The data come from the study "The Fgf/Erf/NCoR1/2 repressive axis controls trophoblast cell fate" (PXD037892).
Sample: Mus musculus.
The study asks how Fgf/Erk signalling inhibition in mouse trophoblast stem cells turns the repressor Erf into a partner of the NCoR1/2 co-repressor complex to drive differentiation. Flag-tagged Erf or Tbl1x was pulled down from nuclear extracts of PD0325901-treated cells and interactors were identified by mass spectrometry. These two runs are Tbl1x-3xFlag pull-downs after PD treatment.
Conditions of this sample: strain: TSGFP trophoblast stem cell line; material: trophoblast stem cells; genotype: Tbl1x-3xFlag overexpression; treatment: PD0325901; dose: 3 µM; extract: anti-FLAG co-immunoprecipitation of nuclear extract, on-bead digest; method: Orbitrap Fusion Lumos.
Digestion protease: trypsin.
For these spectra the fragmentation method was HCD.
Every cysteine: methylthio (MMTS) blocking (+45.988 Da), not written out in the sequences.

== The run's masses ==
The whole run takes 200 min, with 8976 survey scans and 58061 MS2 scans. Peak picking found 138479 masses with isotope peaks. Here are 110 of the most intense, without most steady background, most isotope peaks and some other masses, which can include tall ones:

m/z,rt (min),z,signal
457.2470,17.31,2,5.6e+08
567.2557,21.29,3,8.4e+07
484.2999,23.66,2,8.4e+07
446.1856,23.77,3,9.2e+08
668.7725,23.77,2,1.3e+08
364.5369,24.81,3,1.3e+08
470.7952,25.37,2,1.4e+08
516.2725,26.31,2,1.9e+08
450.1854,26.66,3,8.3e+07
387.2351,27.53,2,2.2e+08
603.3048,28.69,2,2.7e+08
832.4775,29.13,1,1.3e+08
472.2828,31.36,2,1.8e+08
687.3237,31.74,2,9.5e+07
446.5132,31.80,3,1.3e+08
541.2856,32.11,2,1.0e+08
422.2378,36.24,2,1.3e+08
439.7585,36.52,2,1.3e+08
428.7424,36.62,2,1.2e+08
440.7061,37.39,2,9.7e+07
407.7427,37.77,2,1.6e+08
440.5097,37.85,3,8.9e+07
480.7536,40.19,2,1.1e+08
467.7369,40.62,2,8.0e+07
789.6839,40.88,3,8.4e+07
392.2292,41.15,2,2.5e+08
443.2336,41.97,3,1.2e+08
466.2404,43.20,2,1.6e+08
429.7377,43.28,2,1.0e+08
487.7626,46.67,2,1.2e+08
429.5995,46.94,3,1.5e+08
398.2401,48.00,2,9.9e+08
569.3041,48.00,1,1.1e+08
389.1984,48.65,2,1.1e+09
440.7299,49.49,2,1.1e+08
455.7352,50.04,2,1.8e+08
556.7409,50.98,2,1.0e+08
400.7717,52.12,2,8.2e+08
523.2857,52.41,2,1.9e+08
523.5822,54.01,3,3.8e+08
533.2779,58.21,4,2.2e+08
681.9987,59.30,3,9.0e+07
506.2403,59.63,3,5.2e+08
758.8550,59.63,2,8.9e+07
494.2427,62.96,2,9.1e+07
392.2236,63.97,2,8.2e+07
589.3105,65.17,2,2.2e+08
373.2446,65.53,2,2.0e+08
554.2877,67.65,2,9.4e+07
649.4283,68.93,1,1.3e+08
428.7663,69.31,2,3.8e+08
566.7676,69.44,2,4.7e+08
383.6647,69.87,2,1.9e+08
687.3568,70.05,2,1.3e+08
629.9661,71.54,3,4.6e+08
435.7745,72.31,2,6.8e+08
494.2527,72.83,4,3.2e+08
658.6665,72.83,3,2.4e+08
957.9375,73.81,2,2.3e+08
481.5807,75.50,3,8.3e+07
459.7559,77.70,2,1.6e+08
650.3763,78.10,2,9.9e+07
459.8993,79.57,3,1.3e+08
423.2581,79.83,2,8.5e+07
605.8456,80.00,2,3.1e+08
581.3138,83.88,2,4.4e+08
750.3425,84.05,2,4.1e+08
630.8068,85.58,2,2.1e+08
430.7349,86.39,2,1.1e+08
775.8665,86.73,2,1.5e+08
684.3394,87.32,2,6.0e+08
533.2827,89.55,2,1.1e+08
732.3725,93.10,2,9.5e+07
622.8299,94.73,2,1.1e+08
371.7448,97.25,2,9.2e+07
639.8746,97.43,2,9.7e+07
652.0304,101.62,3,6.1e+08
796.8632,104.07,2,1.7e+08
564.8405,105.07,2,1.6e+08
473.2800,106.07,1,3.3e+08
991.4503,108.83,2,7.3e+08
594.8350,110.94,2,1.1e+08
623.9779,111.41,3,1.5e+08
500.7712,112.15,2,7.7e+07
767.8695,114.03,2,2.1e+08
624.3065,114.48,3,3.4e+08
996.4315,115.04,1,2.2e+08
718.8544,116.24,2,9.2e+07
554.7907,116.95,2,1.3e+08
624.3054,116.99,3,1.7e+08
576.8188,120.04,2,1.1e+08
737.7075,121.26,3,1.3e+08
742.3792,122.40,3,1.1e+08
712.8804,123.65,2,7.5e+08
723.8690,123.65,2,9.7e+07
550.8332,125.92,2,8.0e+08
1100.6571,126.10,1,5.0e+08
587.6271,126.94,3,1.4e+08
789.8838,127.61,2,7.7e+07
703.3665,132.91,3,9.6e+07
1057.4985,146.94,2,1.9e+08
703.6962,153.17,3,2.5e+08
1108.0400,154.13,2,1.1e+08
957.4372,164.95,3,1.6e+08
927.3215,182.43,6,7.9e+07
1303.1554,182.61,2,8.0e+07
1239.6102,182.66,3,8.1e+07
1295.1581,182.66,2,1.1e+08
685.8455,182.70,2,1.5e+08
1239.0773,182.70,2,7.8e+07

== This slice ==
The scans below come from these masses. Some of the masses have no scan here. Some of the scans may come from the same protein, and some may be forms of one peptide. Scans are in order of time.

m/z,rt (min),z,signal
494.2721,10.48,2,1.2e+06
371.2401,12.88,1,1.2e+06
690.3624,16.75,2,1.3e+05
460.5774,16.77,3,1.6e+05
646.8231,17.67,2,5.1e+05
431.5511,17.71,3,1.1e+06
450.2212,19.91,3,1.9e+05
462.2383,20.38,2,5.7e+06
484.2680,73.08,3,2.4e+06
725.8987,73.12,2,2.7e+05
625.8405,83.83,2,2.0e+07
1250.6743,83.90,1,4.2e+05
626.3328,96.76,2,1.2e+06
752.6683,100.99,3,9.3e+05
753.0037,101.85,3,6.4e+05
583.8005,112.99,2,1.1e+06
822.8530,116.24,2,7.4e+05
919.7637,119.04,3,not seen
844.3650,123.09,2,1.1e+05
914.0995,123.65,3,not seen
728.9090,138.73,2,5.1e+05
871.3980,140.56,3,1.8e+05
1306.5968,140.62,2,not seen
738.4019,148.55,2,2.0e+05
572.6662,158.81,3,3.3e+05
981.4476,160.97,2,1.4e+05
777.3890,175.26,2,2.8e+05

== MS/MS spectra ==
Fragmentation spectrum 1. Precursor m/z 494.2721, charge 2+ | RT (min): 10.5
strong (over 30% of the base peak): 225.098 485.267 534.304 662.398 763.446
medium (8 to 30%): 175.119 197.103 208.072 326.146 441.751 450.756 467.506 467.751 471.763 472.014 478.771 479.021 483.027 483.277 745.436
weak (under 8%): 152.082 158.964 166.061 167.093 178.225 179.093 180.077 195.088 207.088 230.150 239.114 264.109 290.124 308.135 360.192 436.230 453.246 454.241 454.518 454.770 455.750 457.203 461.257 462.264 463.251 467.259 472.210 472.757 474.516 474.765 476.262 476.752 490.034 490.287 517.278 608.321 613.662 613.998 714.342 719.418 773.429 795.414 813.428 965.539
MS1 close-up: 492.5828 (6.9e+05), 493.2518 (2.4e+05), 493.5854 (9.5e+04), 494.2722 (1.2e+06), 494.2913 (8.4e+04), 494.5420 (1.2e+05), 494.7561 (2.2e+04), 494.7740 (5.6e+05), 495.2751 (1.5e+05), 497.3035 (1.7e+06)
Putative peptide: SHTKPYVR (near certain, 99%)
Protein: Large ribosomal subunit protein eL18 (Rpl18, P35980)
Peak assignments:
ion	m/z
y6	763.45
b2	225.10
p-H2O++	485.27
y4	534.30
y5	662.40
b3	326.15
y7++	450.76
y6-H2O	745.44
y7-H2O++	441.75
a2	197.10
y1	175.12
b3-H2O	308.14
b4-H2O	436.23
int(TK)	230.15
b4	454.24
y4-NH3	517.28
b2-H2O	207.09
b7	813.43
int(HT)	239.11
b7-H2O	795.41
int(PYV)	360.19

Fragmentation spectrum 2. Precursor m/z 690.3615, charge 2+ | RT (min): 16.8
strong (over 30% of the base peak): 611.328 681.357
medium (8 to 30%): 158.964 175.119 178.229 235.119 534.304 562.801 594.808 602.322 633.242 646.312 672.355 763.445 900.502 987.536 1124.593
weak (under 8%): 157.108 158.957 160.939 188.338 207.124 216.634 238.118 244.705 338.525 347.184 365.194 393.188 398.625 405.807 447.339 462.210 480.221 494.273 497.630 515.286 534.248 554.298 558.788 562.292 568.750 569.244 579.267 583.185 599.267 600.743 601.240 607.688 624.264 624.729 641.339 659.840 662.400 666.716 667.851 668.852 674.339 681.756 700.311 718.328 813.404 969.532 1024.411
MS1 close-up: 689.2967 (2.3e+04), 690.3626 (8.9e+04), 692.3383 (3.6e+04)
Against scan 1, the neutral mass is about 392.18 Da heavier. Shared peaks include scan 1's y1, y4, y5 and y6. Shifted by that mass: that scan's b3 to 718.33 (b7 here).
Putative peptide: GTPHSHTKPYVR (near certain, 99%)
Protein: Large ribosomal subunit protein eL18 (Rpl18, P35980)
Peak assignments:
ion	m/z
p-H2O++	681.36
y10++	611.33
y8	987.54
y7	900.50
y4	534.30
y10-H2O++	602.32
y6	763.45
y9	1124.59
int(PH)	235.12
y9++	562.80
y1	175.12
y8++	494.27
b4	393.19
b3-H2O	238.12
y5	662.40
b6-H2O	599.27
b5-H2O	462.21
y8-H2O	969.53
int(PH-CO)	207.12
b7-H2O	700.31
b7	718.33
b5	480.22
a4	365.19
y1-H2O	157.11

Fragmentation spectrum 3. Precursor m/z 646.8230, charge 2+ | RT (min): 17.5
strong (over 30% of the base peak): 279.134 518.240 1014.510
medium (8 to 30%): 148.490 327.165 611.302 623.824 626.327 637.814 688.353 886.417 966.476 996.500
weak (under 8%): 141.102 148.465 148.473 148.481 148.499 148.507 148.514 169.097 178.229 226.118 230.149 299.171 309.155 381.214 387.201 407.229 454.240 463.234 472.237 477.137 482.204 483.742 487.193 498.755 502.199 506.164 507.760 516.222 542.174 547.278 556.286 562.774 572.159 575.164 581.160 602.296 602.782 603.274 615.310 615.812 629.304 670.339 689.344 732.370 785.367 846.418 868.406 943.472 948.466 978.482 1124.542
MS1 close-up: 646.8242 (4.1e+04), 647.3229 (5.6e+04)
Putative peptide: APGTPHSHTKPY (near certain, 99%)
Protein: Large ribosomal subunit protein eL18 (Rpl18, P35980)
Peak assignments:
ion	m/z
y2	279.13
b10	1014.51
y8	966.48
y11++	611.30
b10-H2O	996.50
int(PHSHTK)	688.35
b4	327.17
p-H2O++	637.81
b9	886.42
y8++	483.74
a2	141.10
y10	1124.54
b10++	507.76
y3	407.23
b8	785.37
b10-H2O++	498.76
b3	226.12
b11++	556.29
b4-H2O	309.16
y11-H2O++	602.30
y10++	562.77
b9-H2O	868.41
int(TK)	230.15
y6	732.37
b2	169.10
int(SHTK)	454.24
y8-H2O	948.47
a4	299.17
b11-H2O++	547.28

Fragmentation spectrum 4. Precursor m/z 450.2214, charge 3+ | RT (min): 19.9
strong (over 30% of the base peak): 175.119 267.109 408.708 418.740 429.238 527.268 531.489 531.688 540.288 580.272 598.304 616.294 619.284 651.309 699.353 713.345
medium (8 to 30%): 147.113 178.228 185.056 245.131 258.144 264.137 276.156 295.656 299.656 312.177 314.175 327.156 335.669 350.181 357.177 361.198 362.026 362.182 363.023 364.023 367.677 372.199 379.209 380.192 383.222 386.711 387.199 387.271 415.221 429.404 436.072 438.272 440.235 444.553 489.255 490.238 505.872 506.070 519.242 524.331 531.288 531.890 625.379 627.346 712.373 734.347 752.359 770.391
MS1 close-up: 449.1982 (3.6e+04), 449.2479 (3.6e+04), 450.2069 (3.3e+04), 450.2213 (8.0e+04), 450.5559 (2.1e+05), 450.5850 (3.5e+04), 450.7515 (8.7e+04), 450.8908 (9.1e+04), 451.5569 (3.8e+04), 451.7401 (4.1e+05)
Putative peptide: QIHQEPPNEEK (near certain, 99%)
Protein: Probable ATP-dependent RNA helicase DDX52 (Ddx52, Q8K301)
Peak assignments:
ion	m/z
y5	616.29
y6	713.35
b5-NH3	619.28
y6++	357.18
y4	519.24
b3-NH3	362.18
y1	147.11
b3	379.21
b4-NH3	490.24
y2	276.16
y2-H2O	258.14
b3-H2O	361.20
b4-H2O	489.26
b4-H2O++	245.13

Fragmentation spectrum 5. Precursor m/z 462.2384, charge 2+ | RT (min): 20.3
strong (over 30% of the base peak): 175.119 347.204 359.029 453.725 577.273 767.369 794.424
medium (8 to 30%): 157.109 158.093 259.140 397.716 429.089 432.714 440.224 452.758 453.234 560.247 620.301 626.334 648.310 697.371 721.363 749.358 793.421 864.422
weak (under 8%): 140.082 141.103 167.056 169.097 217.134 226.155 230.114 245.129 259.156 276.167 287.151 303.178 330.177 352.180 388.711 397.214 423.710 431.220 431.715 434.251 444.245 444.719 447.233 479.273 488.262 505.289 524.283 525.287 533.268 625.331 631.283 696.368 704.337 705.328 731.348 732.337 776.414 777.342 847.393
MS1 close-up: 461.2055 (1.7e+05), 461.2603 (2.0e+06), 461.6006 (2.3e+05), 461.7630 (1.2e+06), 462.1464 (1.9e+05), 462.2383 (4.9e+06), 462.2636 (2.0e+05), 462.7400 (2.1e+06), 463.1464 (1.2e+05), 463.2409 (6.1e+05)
Putative peptide: RFSADATR (near certain, 99%)
Protein: Probable ATP-dependent RNA helicase DDX52 (Ddx52, Q8K301)
Peak assignments:
ion	m/z
p-NH3++	453.73
b5	577.27
y3	347.20
y1	175.12
y7	767.37
b7	749.36
b6	648.31
y6	620.30
b5-NH3	560.25
y1-NH3	158.09
p-H2O++	453.23
y1-H2O	157.11
a7	721.36
y2-NH3	259.14
b7-H2O	731.35
b6-NH3	631.28
b7-NH3	732.34
y5	533.27
y3-NH3	330.18
b2-NH3	287.15
y2	276.17
Likely interfering peptide: KPATSYVR, 2+, precursor 461.26. Ions: b2 226.16, y4 524.28, y5 625.33, y6 696.37, y7 793.42

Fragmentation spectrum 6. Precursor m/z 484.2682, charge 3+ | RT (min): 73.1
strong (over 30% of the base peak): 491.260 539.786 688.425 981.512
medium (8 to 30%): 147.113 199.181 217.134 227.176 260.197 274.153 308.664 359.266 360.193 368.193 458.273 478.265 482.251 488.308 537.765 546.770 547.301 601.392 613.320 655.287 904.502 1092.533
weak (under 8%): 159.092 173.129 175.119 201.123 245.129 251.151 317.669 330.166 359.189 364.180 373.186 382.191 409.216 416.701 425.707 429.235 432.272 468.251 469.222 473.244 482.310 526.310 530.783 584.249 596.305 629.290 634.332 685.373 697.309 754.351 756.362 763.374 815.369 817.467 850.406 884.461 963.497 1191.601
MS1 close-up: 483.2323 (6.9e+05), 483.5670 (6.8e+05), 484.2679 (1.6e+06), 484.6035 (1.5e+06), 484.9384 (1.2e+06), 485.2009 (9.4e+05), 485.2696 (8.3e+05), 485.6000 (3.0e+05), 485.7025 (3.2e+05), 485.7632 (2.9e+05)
Putative peptide: RKFDSESLEVLK (near certain, 99%)
Protein: Probable ATP-dependent RNA helicase DDX52 (Ddx52, Q8K301)
Peak assignments:
ion	m/z
y6	688.43
y1	147.11
b9++	546.77
p-H2O+++	478.27
y4	488.31
y2	260.20
b4++	274.15
b9	1092.53
y5	601.39
b4	547.30
b8++	482.25
y3	359.27
b9-H2O++	537.77
y8	904.50
b5-H2O++	308.66
b6	763.37
b10++	596.31
y7	817.47
b7++	425.71
b6++	382.19
int(ESL)	330.17
b6-H2O++	373.19
b7	850.41
b5	634.33
b8-H2O++	473.24
b10	1191.60
int(SLEV)	429.24
b7-H2O++	416.70
int(SL-CO)	173.13
b5++	317.67
b8	963.50
int(SL)	201.12
b3	432.27

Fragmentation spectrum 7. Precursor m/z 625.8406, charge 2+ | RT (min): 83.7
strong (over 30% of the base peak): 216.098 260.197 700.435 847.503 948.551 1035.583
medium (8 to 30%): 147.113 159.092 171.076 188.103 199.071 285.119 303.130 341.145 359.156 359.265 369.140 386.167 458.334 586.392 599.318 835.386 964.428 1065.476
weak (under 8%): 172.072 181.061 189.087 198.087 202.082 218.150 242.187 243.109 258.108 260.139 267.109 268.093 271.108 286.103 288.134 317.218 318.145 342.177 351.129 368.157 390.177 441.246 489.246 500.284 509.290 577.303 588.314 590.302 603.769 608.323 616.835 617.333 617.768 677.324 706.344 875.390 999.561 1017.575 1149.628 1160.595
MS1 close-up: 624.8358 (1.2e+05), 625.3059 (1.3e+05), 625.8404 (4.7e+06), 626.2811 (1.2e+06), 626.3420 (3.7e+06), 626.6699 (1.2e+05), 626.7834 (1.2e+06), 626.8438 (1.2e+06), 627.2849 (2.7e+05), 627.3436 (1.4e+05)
Putative peptide: TNSTFNQVVLK (near certain, 99%)
Protein: Large ribosomal subunit protein eL18 (Rpl18, P35980)
Peak assignments:
ion	m/z
y9	1035.58
b2	216.10
y7	847.50
y8	948.55
y6	700.44
y2	260.20
y1	147.11
y3	359.27
y4	458.33
b3	303.13
b2-NH3	199.07
int(ST-H2O)	171.08
y5	586.39
b3-H2O	285.12
a2	188.10
b4-H2O	386.17
p-NH3++	617.33
int(NQV)	342.18
b3-NH3	286.10
int(FNQV)	489.25
int(NQVV)	441.25
y9-H2O	1017.58
p-H2O++	616.84
int(NQ)	243.11
b2-H2O	198.09
int(FNQ)	390.18
int(NS)	202.08
y10	1149.63
y9-H2O++	509.29
b8-NH3	875.39
int(ST)	189.09
y2-H2O	242.19

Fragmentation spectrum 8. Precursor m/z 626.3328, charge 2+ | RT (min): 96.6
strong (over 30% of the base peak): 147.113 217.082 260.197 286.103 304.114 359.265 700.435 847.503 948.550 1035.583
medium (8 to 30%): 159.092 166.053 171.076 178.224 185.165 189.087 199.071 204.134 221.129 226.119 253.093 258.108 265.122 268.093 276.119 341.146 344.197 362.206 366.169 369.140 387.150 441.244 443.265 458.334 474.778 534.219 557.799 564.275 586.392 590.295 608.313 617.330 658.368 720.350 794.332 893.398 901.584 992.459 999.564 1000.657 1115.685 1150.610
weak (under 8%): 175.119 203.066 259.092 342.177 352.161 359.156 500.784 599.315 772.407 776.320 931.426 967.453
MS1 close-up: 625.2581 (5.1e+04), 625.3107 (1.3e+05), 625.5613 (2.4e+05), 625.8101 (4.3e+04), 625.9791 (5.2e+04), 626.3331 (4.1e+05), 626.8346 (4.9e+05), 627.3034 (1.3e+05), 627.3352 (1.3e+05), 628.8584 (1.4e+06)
Against scan 7, this peptide measures about 0.98 Da heavier. Shared peaks include scan 7's y2, y3, y4, y5, y6, y7, y8 and y9. Shifted by that mass: scan 7's b2 to 217.08, b3 to 304.11, y10 to 1150.61.
Putative peptide: TN[+0.9840]STFNQVVLK (near certain, 99%)
Protein: Large ribosomal subunit protein eL18 (Rpl18, P35980)
Peak assignments:
ion	m/z
y8	948.55
y7	847.50
y6	700.44
y2	260.20
b2	217.08
y1	147.11
y9	1035.58
y3	359.27
b3	304.11
b3-H2O	286.10
y10	1150.61
y4	458.33
y5	586.39
b2-H2O	199.07
b4-H2O	387.15
b8	893.40
p-H2O++	617.33
b7	794.33
b9	992.46
int(NQVV)	441.24
a3	276.12
a2	189.09
y8++	474.78
b5-H2O	534.22
int(N[+0.9840]S)	203.07
int(NQV)	342.18
b7-H2O	776.32

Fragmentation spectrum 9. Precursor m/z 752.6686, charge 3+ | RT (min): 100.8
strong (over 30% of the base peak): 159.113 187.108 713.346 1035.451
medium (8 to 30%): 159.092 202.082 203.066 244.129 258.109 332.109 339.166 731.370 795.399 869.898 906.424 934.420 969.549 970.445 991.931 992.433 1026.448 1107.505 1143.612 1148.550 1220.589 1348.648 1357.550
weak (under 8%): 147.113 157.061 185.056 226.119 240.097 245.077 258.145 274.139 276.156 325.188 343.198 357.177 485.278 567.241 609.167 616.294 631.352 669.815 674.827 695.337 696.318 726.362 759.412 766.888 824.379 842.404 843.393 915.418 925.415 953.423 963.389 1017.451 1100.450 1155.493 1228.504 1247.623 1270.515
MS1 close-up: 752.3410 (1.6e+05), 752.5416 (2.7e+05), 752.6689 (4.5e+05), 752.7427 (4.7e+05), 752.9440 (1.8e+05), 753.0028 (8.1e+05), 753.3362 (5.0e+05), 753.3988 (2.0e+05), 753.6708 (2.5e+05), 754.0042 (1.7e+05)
Against scan 4, the neutral mass is about 907.34 Da heavier. Shared peaks include scan 4's y1, y2, y5, y6 and y6++.
Putative peptide: SVSDECGALQIHQEPPNEEK (near certain, 99%)
Protein: Probable ATP-dependent RNA helicase DDX52 (Ddx52, Q8K301)
Peak assignments:
ion	m/z
a2	159.11
y6	713.35
y18++	1035.45
b2	187.11
y15++	869.90
y9	1107.51
y14++	795.40
y16++	934.42
y18-H2O++	1026.45
y10	1220.59
y12++	731.37
y17++ isotope	992.43
int(SD)	203.07
int(SDE)	332.11
int(QE)	258.11
y17++	991.93
y11	1348.65
y8	970.45
y2	276.16
y5	616.29
b3	274.14
y1	147.11
y2-H2O	258.15
y8-NH3	953.42
y16-H2O++	925.42
int(QE-H2O)	240.10
y6++	357.18
y7-H2O	824.38
y11++	674.83
y6-NH3	696.32
y13++	766.89
int(DE)	245.08
y6-H2O	695.34
int(PPNEE)	567.24
int(SD-H2O)	185.06

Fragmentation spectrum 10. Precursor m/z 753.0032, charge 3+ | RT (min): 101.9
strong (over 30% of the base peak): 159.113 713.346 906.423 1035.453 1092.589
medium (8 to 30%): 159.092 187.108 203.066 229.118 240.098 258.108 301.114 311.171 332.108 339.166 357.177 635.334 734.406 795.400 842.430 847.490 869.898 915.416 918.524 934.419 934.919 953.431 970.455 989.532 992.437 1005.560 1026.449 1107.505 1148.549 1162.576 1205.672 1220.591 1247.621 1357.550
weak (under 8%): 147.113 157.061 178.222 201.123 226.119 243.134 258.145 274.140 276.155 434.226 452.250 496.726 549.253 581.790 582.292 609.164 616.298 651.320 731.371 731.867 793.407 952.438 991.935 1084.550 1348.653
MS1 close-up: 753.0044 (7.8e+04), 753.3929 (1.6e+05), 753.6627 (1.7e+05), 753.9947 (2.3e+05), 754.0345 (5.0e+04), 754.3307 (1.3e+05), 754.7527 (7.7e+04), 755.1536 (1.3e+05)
Putative peptide: SVSDECGALQIHQEPPNEEK picked at isotope +1 (near certain, 99%)
Protein: Probable ATP-dependent RNA helicase DDX52 (Ddx52, Q8K301)
Peak assignments:
ion	m/z
a2	159.11
y6	713.35
y18++	1035.45
b2	187.11
y9	1107.51
y15++	869.90
int(QE)	258.11
y17++ isotope	992.44
int(QE-H2O)	240.10
y14++	795.40
y6++	357.18
y16++ isotope	934.92
y18-H2O++	1026.45
int(SD)	203.07
y10	1220.59
y16++	934.42
y8	970.46
int(SDE)	332.11
y5	616.30
y2	276.16
y11	1348.65
y17++	991.94
y8-H2O	952.44
y12++ isotope	731.87
y12++	731.37
y1	147.11
y2-H2O	258.15
b3	274.14

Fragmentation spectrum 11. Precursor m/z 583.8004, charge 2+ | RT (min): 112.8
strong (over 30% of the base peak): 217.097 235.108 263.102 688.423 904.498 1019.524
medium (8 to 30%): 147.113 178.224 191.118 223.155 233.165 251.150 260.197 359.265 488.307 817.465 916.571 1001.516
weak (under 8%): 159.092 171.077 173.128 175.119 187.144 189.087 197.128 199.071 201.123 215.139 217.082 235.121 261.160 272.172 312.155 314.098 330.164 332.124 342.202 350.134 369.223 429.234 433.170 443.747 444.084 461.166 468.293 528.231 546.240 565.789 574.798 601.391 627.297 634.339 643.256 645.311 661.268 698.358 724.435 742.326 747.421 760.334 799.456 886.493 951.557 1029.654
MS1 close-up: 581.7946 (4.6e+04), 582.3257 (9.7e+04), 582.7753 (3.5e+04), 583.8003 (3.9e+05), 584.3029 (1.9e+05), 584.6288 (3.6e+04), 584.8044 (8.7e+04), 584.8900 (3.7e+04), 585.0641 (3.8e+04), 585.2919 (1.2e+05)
Against scan 6, this peptide measures about 284.20 Da lighter. The peaks in common include scan 6's y1, y2, y3, y4, y5, y6, y7 and y8. Shifted by that mass: scan 6's b4 to 263.10 (b2 here), b5 to 350.13 (b3 here).
Putative peptide: FDSESLEVLK (near certain, 99%)
Protein: Probable ATP-dependent RNA helicase DDX52 (Ddx52, Q8K301)
Peak assignments:
ion	m/z
y8	904.50
y9	1019.52
b2	263.10
a2	235.11
y6	688.42
y7	817.47
y2	260.20
y9-H2O	1001.52
y1	147.11
y3	359.27
y4	488.31
y5	601.39
y8-H2O++	443.75
b3	350.13
y8-H2O	886.49
int(SE)	217.08
int(SE-CO)	189.09
int(ESL)	330.16
int(SLEV)	429.23
b3-H2O	332.12
int(SL)	201.12
y7-H2O	799.46
b4-H2O	461.17
int(LEV)	342.20
p-H2O++	574.80
int(ESL-H2O)	312.16
int(SL-CO)	173.13
int(SE-H2O)	199.07

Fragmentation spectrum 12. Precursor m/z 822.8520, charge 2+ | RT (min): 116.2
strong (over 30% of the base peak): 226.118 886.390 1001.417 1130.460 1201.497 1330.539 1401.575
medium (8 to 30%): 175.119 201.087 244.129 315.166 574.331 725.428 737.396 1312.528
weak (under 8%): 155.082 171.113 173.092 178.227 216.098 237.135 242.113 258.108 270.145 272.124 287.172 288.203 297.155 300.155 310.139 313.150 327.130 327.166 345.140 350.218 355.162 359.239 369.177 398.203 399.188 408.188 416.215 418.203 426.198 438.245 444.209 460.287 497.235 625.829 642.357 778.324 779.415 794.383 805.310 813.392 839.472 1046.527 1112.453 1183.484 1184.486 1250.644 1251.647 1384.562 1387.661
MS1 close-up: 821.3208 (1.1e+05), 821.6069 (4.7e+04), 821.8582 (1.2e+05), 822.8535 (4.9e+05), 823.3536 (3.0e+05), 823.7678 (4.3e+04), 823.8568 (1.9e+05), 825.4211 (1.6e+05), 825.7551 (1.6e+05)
Putative peptide: GSVAEAEDCYNTALR (near certain, 99%)
Protein: UDP-N-acetylglucosamine--peptide N-acetylglucosaminyltransferase 110 kDa subunit (Ogt, Q8CGY8)
Peak assignments:
ion	m/z
y10	1201.50
y9	1130.46
y11	1330.54
y8	1001.42
b3-H2O	226.12
y7	886.39
y12	1401.58
b3	244.13
y1	175.12
int(AE)	201.09
y6	737.40
b4	315.17
y11-H2O	1312.53
y5	574.33
b5-H2O	426.20
y4	460.29
int(VA)	171.11
y2	288.20
y3	359.24
int(AEA)	272.12
int(TA)	173.09
b4-H2O	297.16
y10-H2O isotope	1184.49
int(TA-H2O)	155.08
int(VAE)	300.16
a4	287.17
y9-H2O	1112.45
y10-H2O	1183.48
b6-H2O	497.24
int(NT)	216.10
b5	444.21
a5	416.22
y12-NH3	1384.56

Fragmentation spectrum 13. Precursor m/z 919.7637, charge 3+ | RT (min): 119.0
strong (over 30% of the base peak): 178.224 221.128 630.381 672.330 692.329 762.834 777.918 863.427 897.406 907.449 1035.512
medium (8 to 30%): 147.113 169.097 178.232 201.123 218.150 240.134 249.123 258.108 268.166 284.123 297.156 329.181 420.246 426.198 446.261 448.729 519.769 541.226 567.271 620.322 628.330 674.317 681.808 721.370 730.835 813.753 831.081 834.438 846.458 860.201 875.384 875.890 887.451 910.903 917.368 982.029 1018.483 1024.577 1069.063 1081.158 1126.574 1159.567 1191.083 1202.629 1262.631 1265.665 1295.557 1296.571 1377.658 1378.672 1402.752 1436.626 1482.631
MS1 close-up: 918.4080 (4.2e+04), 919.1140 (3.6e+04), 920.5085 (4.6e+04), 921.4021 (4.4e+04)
Putative peptide: KM[+15.9949]TSEVPAQEDFDGGIQWTSSVEAK picked at isotope +1 (very likely, 90%)
Protein: Probable ATP-dependent RNA helicase DDX52 (Ddx52, Q8K301)
Peak assignments:
ion	m/z
b6	692.33
y8	907.45
y9	1035.51
y7	721.37
b6-CH4SO	628.33
y1	147.11
int(PAQED)	541.23
y16-H2O++	875.89
y12	1262.63
int(PAQE)	426.20
y3-H2O	329.18
b24-H2O++	1296.57
y6	620.32
int(PAQ)	297.16
y13 isotope	1378.67
y9-NH3	1018.48
y2	218.15
y13	1377.66
b6-H2O	674.32
y4	446.26
y2-NH3	201.12
int(VPA)	268.17

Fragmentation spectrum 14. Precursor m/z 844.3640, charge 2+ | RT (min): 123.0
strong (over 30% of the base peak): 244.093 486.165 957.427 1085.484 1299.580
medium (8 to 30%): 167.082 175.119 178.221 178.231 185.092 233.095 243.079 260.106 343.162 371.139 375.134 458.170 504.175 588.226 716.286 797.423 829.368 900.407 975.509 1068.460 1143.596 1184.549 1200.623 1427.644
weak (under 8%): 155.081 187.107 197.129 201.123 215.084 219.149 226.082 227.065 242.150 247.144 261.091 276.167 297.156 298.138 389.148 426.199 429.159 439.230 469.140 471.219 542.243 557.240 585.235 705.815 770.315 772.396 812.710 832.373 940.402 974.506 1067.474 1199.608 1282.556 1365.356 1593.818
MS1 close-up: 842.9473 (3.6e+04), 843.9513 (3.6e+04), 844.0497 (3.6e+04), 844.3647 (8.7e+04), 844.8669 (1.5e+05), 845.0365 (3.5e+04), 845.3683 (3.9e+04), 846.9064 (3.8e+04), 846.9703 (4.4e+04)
Putative peptide: EMQDVQGALQCYTR (near certain, 99%)
Protein: UDP-N-acetylglucosamine--peptide N-acetylglucosaminyltransferase 110 kDa subunit (Ogt, Q8CGY8)
Peak assignments:
ion	m/z
y9	1085.48
y8	957.43
b4-H2O	486.17
int(QD)	244.09
y11	1299.58
y6	829.37
y9-NH3	1068.46
b3-H2O	371.14
y10	1184.55
y5	716.29
b2-H2O	243.08
y4	588.23
b4	504.18
y7	900.41
y1	175.12
a2	233.10
int(QDV)	343.16
y12	1427.64
int(MQ)	260.11
int(MQD)	375.13
b2	261.09
int(LQ)	242.15
y3	439.23
y2	276.17
y11-NH3	1282.56
y9-H2O	1067.47
b7-H2O	770.32
y12-NH3++	705.82
b3	389.15
y8-NH3	940.40
b5-H2O	585.24
int(QDVQ)	471.22

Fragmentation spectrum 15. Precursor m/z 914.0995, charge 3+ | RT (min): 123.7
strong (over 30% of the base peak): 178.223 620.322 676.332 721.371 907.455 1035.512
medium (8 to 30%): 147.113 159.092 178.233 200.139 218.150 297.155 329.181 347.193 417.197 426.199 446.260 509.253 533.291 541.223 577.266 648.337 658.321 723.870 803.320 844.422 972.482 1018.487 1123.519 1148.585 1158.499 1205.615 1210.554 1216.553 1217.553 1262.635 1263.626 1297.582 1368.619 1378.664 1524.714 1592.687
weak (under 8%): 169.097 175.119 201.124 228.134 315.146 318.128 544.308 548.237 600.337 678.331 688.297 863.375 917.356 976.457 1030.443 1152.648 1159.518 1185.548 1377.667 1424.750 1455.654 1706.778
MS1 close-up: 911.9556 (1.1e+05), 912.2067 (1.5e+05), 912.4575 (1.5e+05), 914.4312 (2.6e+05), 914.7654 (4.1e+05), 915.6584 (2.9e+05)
Putative peptide: KMTSEVPAQEDFDGGIQWTSSVEAK (near certain, 99%)
Protein: Probable ATP-dependent RNA helicase DDX52 (Ddx52, Q8K301)
Peak assignments:
ion	m/z
b6	676.33
y8	907.46
y9	1035.51
y7	721.37
y6	620.32
int(PAQ)	297.16
y9-NH3	1018.49
int(PAQED)	541.22
y2	218.15
y3-H2O	329.18
b24++	1297.58
a6	648.34
y12	1262.64
y5	533.29
y3	347.19
b8	844.42
int(TSEV)	417.20
b9	972.48
y2-H2O	200.14
b6-H2O	658.32
b5	577.27
b11 isotope	1217.55
b11	1216.55
y9-H2O++	509.25
b15	1592.69
y1	147.11
imm(W)	159.09
y4	446.26
int(PAQE)	426.20
y10	1148.59
y11	1205.62
y2-NH3	201.12
int(TSE)	318.13
int(QW)	315.15
int(GGI)	228.13
y13	1377.67
int(PA)	169.10
int(PAQEDF)	688.30

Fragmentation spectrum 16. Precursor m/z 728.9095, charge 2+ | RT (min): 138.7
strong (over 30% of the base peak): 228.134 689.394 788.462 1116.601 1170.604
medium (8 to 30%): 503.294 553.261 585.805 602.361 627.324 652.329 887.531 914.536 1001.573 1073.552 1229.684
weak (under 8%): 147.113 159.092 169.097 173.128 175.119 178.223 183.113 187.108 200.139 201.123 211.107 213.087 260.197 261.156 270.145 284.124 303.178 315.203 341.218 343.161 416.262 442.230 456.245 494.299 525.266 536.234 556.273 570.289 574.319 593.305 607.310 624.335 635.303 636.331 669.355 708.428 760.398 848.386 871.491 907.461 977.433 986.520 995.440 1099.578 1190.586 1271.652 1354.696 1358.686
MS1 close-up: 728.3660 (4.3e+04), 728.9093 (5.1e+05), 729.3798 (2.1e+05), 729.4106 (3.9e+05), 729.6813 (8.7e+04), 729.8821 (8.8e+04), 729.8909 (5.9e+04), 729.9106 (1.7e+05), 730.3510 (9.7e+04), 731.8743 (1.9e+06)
Putative peptide: LNLDNVVSVSIGAR (near certain, 99%)
Protein: Probable ATP-dependent RNA helicase DDX52 (Ddx52, Q8K301)
Peak assignments:
ion	m/z
y8	788.46
y7	689.39
b2	228.13
y11	1116.60
y10	1001.57
y12	1229.68
y9	887.53
y5	503.29
y6	602.36
b5-NH3	553.26
b6-NH3	652.33
int(NLD)	343.16
a2	200.14
int(SI-H2O)	183.11
b6	669.36
y3	303.18
b2-NH3	211.11
b4	456.25
int(SI-CO)	173.13
y1	175.12
b3	341.22
int(LDNV)	442.23
int(SI)	201.12
y4	416.26
b5	570.29
y11-NH3	1099.58
Likely interfering peptide: VSTPSDYTLSFLK, 2+, precursor 729.38. Ions: y1 147.11, b2 187.11, y2 260.20, y4 494.30, y6 708.43, y7 871.49, y8 986.52, y9 1073.55, y10 1170.60, y11 1271.65, y12 1358.69

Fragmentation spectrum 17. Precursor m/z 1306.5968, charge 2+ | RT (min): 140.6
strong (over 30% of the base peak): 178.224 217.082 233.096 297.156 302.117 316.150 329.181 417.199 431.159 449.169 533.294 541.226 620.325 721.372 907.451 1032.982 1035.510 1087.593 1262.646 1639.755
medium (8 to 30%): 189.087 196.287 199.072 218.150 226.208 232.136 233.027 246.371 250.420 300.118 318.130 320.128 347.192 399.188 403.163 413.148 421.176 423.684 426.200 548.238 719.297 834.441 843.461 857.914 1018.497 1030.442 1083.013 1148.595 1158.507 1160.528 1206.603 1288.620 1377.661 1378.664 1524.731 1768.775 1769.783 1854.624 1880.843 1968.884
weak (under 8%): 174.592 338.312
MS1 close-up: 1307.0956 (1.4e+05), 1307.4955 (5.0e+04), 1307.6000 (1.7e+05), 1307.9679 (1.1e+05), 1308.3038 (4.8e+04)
Relative to scan 15, the neutral mass is about 128.10 Da lighter. Recurring here: that scan's y5, y6, y7, y8, y9, y10, y12 and y13. Moved by the same mass: scan 15's b5 to 449.17 (b4 here), b6 to 548.24 (b5 here).
Putative peptide: MTSEVPAQEDFDGGIQWTSSVEAK (near certain, 99%)
Protein: Probable ATP-dependent RNA helicase DDX52 (Ddx52, Q8K301)
Peak assignments:
ion	m/z
y12	1262.65
y8	907.45
b4-H2O	431.16
b4	449.17
y9	1035.51
y7	721.37
int(SE)	217.08
int(SEV)	316.15
int(PAQ)	297.16
y15	1639.76
y6	620.33
int(PAQED)	541.23
int(TSEV)	417.20
y19++	1032.98
b2	233.10
y5	533.29
b3-H2O	302.12
y3-H2O	329.18
y2	218.15
y14	1524.73
int(TSE-H2O)	300.12
y13 isotope	1378.66
y13	1377.66
y3	347.19
int(PAQE)	426.20
a4	421.18
b3	320.13
int(TSE)	318.13
y10	1148.60
b5	548.24
int(TS)	189.09
int(SE-H2O)	199.07

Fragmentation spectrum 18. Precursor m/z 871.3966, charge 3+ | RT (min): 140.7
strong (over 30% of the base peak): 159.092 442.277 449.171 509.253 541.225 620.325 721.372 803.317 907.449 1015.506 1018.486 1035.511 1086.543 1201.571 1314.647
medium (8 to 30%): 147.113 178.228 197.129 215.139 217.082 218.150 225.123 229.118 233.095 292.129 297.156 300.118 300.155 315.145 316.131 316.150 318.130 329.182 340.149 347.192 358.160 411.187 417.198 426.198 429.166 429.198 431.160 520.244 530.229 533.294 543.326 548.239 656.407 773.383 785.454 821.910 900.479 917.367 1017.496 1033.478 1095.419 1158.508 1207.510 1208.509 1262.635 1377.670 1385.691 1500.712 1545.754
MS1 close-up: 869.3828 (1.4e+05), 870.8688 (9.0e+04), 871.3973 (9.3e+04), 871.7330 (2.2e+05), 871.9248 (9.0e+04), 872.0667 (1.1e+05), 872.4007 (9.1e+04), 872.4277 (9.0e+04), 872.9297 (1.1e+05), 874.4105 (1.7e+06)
The same neutral mass as scan 17, in a different charge state and at about the same time. The peaks in common include scan 17's y3, y5, y6, y7, y8, y9, y12 and y13.
Putative peptide: MTSEVPAQEDFDGGIQWTSSVEAK (near certain, 99%)
Protein: Probable ATP-dependent RNA helicase DDX52 (Ddx52, Q8K301)
Peak assignments:
ion	m/z
y8	907.45
y7	721.37
y9	1035.51
y6	620.33
int(PAQED)	541.23
imm(W)	159.09
b4	449.17
y9-NH3	1018.49
y9-H2O++	509.25
y12	1262.64
y3	347.19
int(SEV)	316.15
a3	292.13
y2	218.15
int(PAQ)	297.16
b4-H2O	431.16
int(TSEV)	417.20
y1	147.11
b2	233.10
b5	548.24
int(TSE)	318.13
int(PAQE)	426.20
y3-H2O	329.18
int(VEA)	300.16
y5	533.29
int(TSE-H2O)	300.12
b5-H2O	530.23
y9-H2O	1017.50
y13	1377.67
a5	520.24

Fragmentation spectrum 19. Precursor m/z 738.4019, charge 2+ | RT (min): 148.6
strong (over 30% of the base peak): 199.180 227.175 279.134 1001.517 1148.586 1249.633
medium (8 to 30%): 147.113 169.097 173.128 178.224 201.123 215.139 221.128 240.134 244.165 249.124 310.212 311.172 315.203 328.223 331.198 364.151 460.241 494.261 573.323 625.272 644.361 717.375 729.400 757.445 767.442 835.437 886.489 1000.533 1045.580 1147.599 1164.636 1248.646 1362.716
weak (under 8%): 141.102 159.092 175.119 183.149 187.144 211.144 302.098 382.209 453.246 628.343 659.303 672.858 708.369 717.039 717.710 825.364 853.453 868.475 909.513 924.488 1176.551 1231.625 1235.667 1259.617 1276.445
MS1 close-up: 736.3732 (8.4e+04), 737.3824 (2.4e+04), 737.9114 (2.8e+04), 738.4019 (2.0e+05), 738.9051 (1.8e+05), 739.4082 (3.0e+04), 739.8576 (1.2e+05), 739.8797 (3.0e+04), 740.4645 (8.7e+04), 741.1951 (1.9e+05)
Putative peptide: ILTFDQ[+0.9840]LALESPK (near certain, 99%)
Protein: Large ribosomal subunit protein eL18 (Rpl18, P35980)
Peak assignments:
ion	m/z
y11	1249.63
a2	199.18
y9	1001.52
y10	1148.59
b2	227.18
y3	331.20
y6	644.36
int(TF-CO)	221.13
y8	886.49
y2	244.17
y7	757.45
y5	573.32
b3	328.22
y12	1362.72
y4	460.24
p-H2O++	729.40
int(LT)	215.14
y1	147.11
int(TFD)	364.15
b3-H2O	310.21
int(TF)	249.12
y12-H2O++	672.86
int(LT-CO)	187.14
y11-H2O	1231.63
y8-H2O	868.48

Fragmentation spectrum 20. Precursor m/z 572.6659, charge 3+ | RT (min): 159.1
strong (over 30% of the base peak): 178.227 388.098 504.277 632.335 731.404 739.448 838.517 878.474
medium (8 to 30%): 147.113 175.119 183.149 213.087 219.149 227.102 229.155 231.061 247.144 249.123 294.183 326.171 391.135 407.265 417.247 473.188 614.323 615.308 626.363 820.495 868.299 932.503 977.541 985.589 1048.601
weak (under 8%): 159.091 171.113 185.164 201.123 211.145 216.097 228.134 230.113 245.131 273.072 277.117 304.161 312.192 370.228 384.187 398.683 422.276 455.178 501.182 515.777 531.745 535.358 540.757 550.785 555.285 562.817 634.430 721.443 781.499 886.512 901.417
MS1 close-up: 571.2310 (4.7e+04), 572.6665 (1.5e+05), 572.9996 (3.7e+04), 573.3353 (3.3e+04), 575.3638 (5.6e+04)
Putative peptide: GFKPPVLVFVQSIER (near certain, 99%)
Protein: Probable ATP-dependent RNA helicase DDX52 (Ddx52, Q8K301)
Peak assignments:
ion	m/z
y5	632.34
y7	878.47
b7	739.45
y6	731.40
y4	504.28
b8	838.52
b6	626.36
y1	175.12
int(VF-CO)	219.15
y8	977.54
b9	985.59
int(VF)	247.14
y5-H2O	614.32
y5-NH3	615.31
y3	417.25
int(PPVL)	407.27
int(PPV)	294.18
int(SI)	201.12
b7-H2O	721.44
y2	304.16
int(QS)	216.10
int(KPPV)	422.28
int(VQ)	228.13
b7++	370.23

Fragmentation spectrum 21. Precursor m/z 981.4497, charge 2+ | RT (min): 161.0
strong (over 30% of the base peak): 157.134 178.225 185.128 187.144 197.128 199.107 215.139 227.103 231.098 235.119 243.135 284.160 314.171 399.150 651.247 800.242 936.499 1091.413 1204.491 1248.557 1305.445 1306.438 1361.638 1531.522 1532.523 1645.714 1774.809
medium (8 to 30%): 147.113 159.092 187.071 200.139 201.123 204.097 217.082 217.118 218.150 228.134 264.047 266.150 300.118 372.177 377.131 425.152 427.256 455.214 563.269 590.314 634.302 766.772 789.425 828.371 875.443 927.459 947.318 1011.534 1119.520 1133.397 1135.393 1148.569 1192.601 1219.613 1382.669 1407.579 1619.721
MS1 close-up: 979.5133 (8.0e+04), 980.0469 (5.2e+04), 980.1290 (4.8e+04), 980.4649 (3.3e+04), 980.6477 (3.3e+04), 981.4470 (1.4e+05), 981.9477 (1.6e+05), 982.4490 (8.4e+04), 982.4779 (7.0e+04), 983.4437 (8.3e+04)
Putative peptide: AIELQPHFPDAYCNLAN (near certain, 99%)
Protein: UDP-N-acetylglucosamine--peptide N-acetylglucosaminyltransferase 110 kDa subunit (Ogt, Q8CGY8)
Peak assignments:
ion	m/z
b2	185.13
b3	314.17
a2	157.13
b8	936.50
b14	1645.71
b11	1219.61
y2	204.10
b12	1382.67
b4	427.26
y12	1407.58
b10	1148.57
b7	789.43
int(CNL)	377.13
y2-NH3	187.07

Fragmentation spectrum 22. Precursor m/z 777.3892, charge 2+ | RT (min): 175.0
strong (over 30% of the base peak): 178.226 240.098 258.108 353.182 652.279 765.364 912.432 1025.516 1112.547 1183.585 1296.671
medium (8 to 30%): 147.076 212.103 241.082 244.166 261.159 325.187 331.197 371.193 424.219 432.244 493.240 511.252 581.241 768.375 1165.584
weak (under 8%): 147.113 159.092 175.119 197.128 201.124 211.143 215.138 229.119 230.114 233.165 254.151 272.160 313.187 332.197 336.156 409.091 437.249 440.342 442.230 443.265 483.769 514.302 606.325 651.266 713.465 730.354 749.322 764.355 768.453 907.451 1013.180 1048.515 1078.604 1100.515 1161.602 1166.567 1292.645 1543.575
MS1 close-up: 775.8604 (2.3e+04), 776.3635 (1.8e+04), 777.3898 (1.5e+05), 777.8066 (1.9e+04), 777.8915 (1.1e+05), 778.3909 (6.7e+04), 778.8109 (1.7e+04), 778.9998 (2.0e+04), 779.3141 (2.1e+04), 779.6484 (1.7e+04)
Putative peptide: EQLASIFLACTSPK (near certain, 99%)
Protein: Probable ATP-dependent RNA helicase DDX52 (Ddx52, Q8K301)
Peak assignments:
ion	m/z
y8	912.43
y10	1112.55
b3-H2O	353.18
y11	1183.59
b2	258.11
b2-H2O	240.10
y12	1296.67
y9	1025.52
y7	765.36
y6	652.28
b3	371.19
y2	244.17
b4-H2O	424.22
y5	581.24
int(IF)	261.16
y3	331.20
b2-NH3	241.08
b5-H2O	511.25
y4	432.24
y11-H2O	1165.58
int(IF-CO)	233.17
int(LAS-H2O)	254.15
a2	230.11
y1	147.11
int(SI)	201.12
b4	442.23
y11-NH3	1166.57
y3-H2O	313.19
int(LAS)	272.16
int(FLA)	332.20

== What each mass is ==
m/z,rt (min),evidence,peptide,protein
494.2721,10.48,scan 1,SHTKPYVR,Rpl18
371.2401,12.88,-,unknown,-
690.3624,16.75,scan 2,GTPHSHTKPYVR,Rpl18
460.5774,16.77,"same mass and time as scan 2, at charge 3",GTPHSHTKPYVR,Rpl18
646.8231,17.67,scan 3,APGTPHSHTKPY,Rpl18
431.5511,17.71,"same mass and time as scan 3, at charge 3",APGTPHSHTKPY,Rpl18
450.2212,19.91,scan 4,QIHQEPPNEEK,Ddx52
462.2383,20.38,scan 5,RFSADATR,Ddx52
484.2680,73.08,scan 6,RKFDSESLEVLK,Ddx52
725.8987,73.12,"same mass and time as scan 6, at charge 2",RKFDSESLEVLK,Ddx52
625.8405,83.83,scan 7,TNSTFNQVVLK,Rpl18
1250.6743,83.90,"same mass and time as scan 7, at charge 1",TNSTFNQVVLK,Rpl18
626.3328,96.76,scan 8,TN[+0.9840]STFNQVVLK,Rpl18
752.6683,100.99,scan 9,SVSDECGALQIHQEPPNEEK,Ddx52
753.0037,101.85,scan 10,SVSDECGALQIHQEPPNEEK picked at isotope +1,Ddx52
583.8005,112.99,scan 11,FDSESLEVLK,Ddx52
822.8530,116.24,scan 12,GSVAEAEDCYNTALR,Ogt
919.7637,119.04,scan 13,KM[+15.9949]TSEVPAQEDFDGGIQWTSSVEAK picked at isotope +1,Ddx52
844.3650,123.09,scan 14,EMQDVQGALQCYTR,Ogt
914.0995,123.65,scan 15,KMTSEVPAQEDFDGGIQWTSSVEAK,Ddx52
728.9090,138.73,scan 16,LNLDNVVSVSIGAR,Ddx52
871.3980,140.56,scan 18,MTSEVPAQEDFDGGIQWTSSVEAK,Ddx52
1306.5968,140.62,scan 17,MTSEVPAQEDFDGGIQWTSSVEAK,Ddx52
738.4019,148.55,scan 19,ILTFDQ[+0.9840]LALESPK,Rpl18
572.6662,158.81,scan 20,GFKPPVLVFVQSIER,Ddx52
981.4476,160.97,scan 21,AIELQPHFPDAYCNLAN,Ogt
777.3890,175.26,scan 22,EQLASIFLACTSPK,Ddx52

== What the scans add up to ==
- Scans 1, 2, 3, 7, 8 and 19: 5 peptides of Large ribosomal subunit protein eL18 (Rpl18, P35980). These scans cover residues 39-49, 120-132 and 155-168 of its 188 residues.
- Scans 4, 5, 6, 9, 10, 11, 13, 15, 16, 17, 18, 20 and 22: 10 peptides of Probable ATP-dependent RNA helicase DDX52 (Ddx52, Q8K301). These scans cover residues 20-27, 33-44, 54-73, 92-116, 334-347, 367-380 and 411-425 of its 598 residues.
- Scans 12, 14 and 21: 3 peptides of UDP-N-acetylglucosamine--peptide N-acetylglucosaminyltransferase 110 kDa subunit (Ogt, Q8CGY8). These scans cover residues 285-301, 307-321 and 407-420 of its 1046 residues.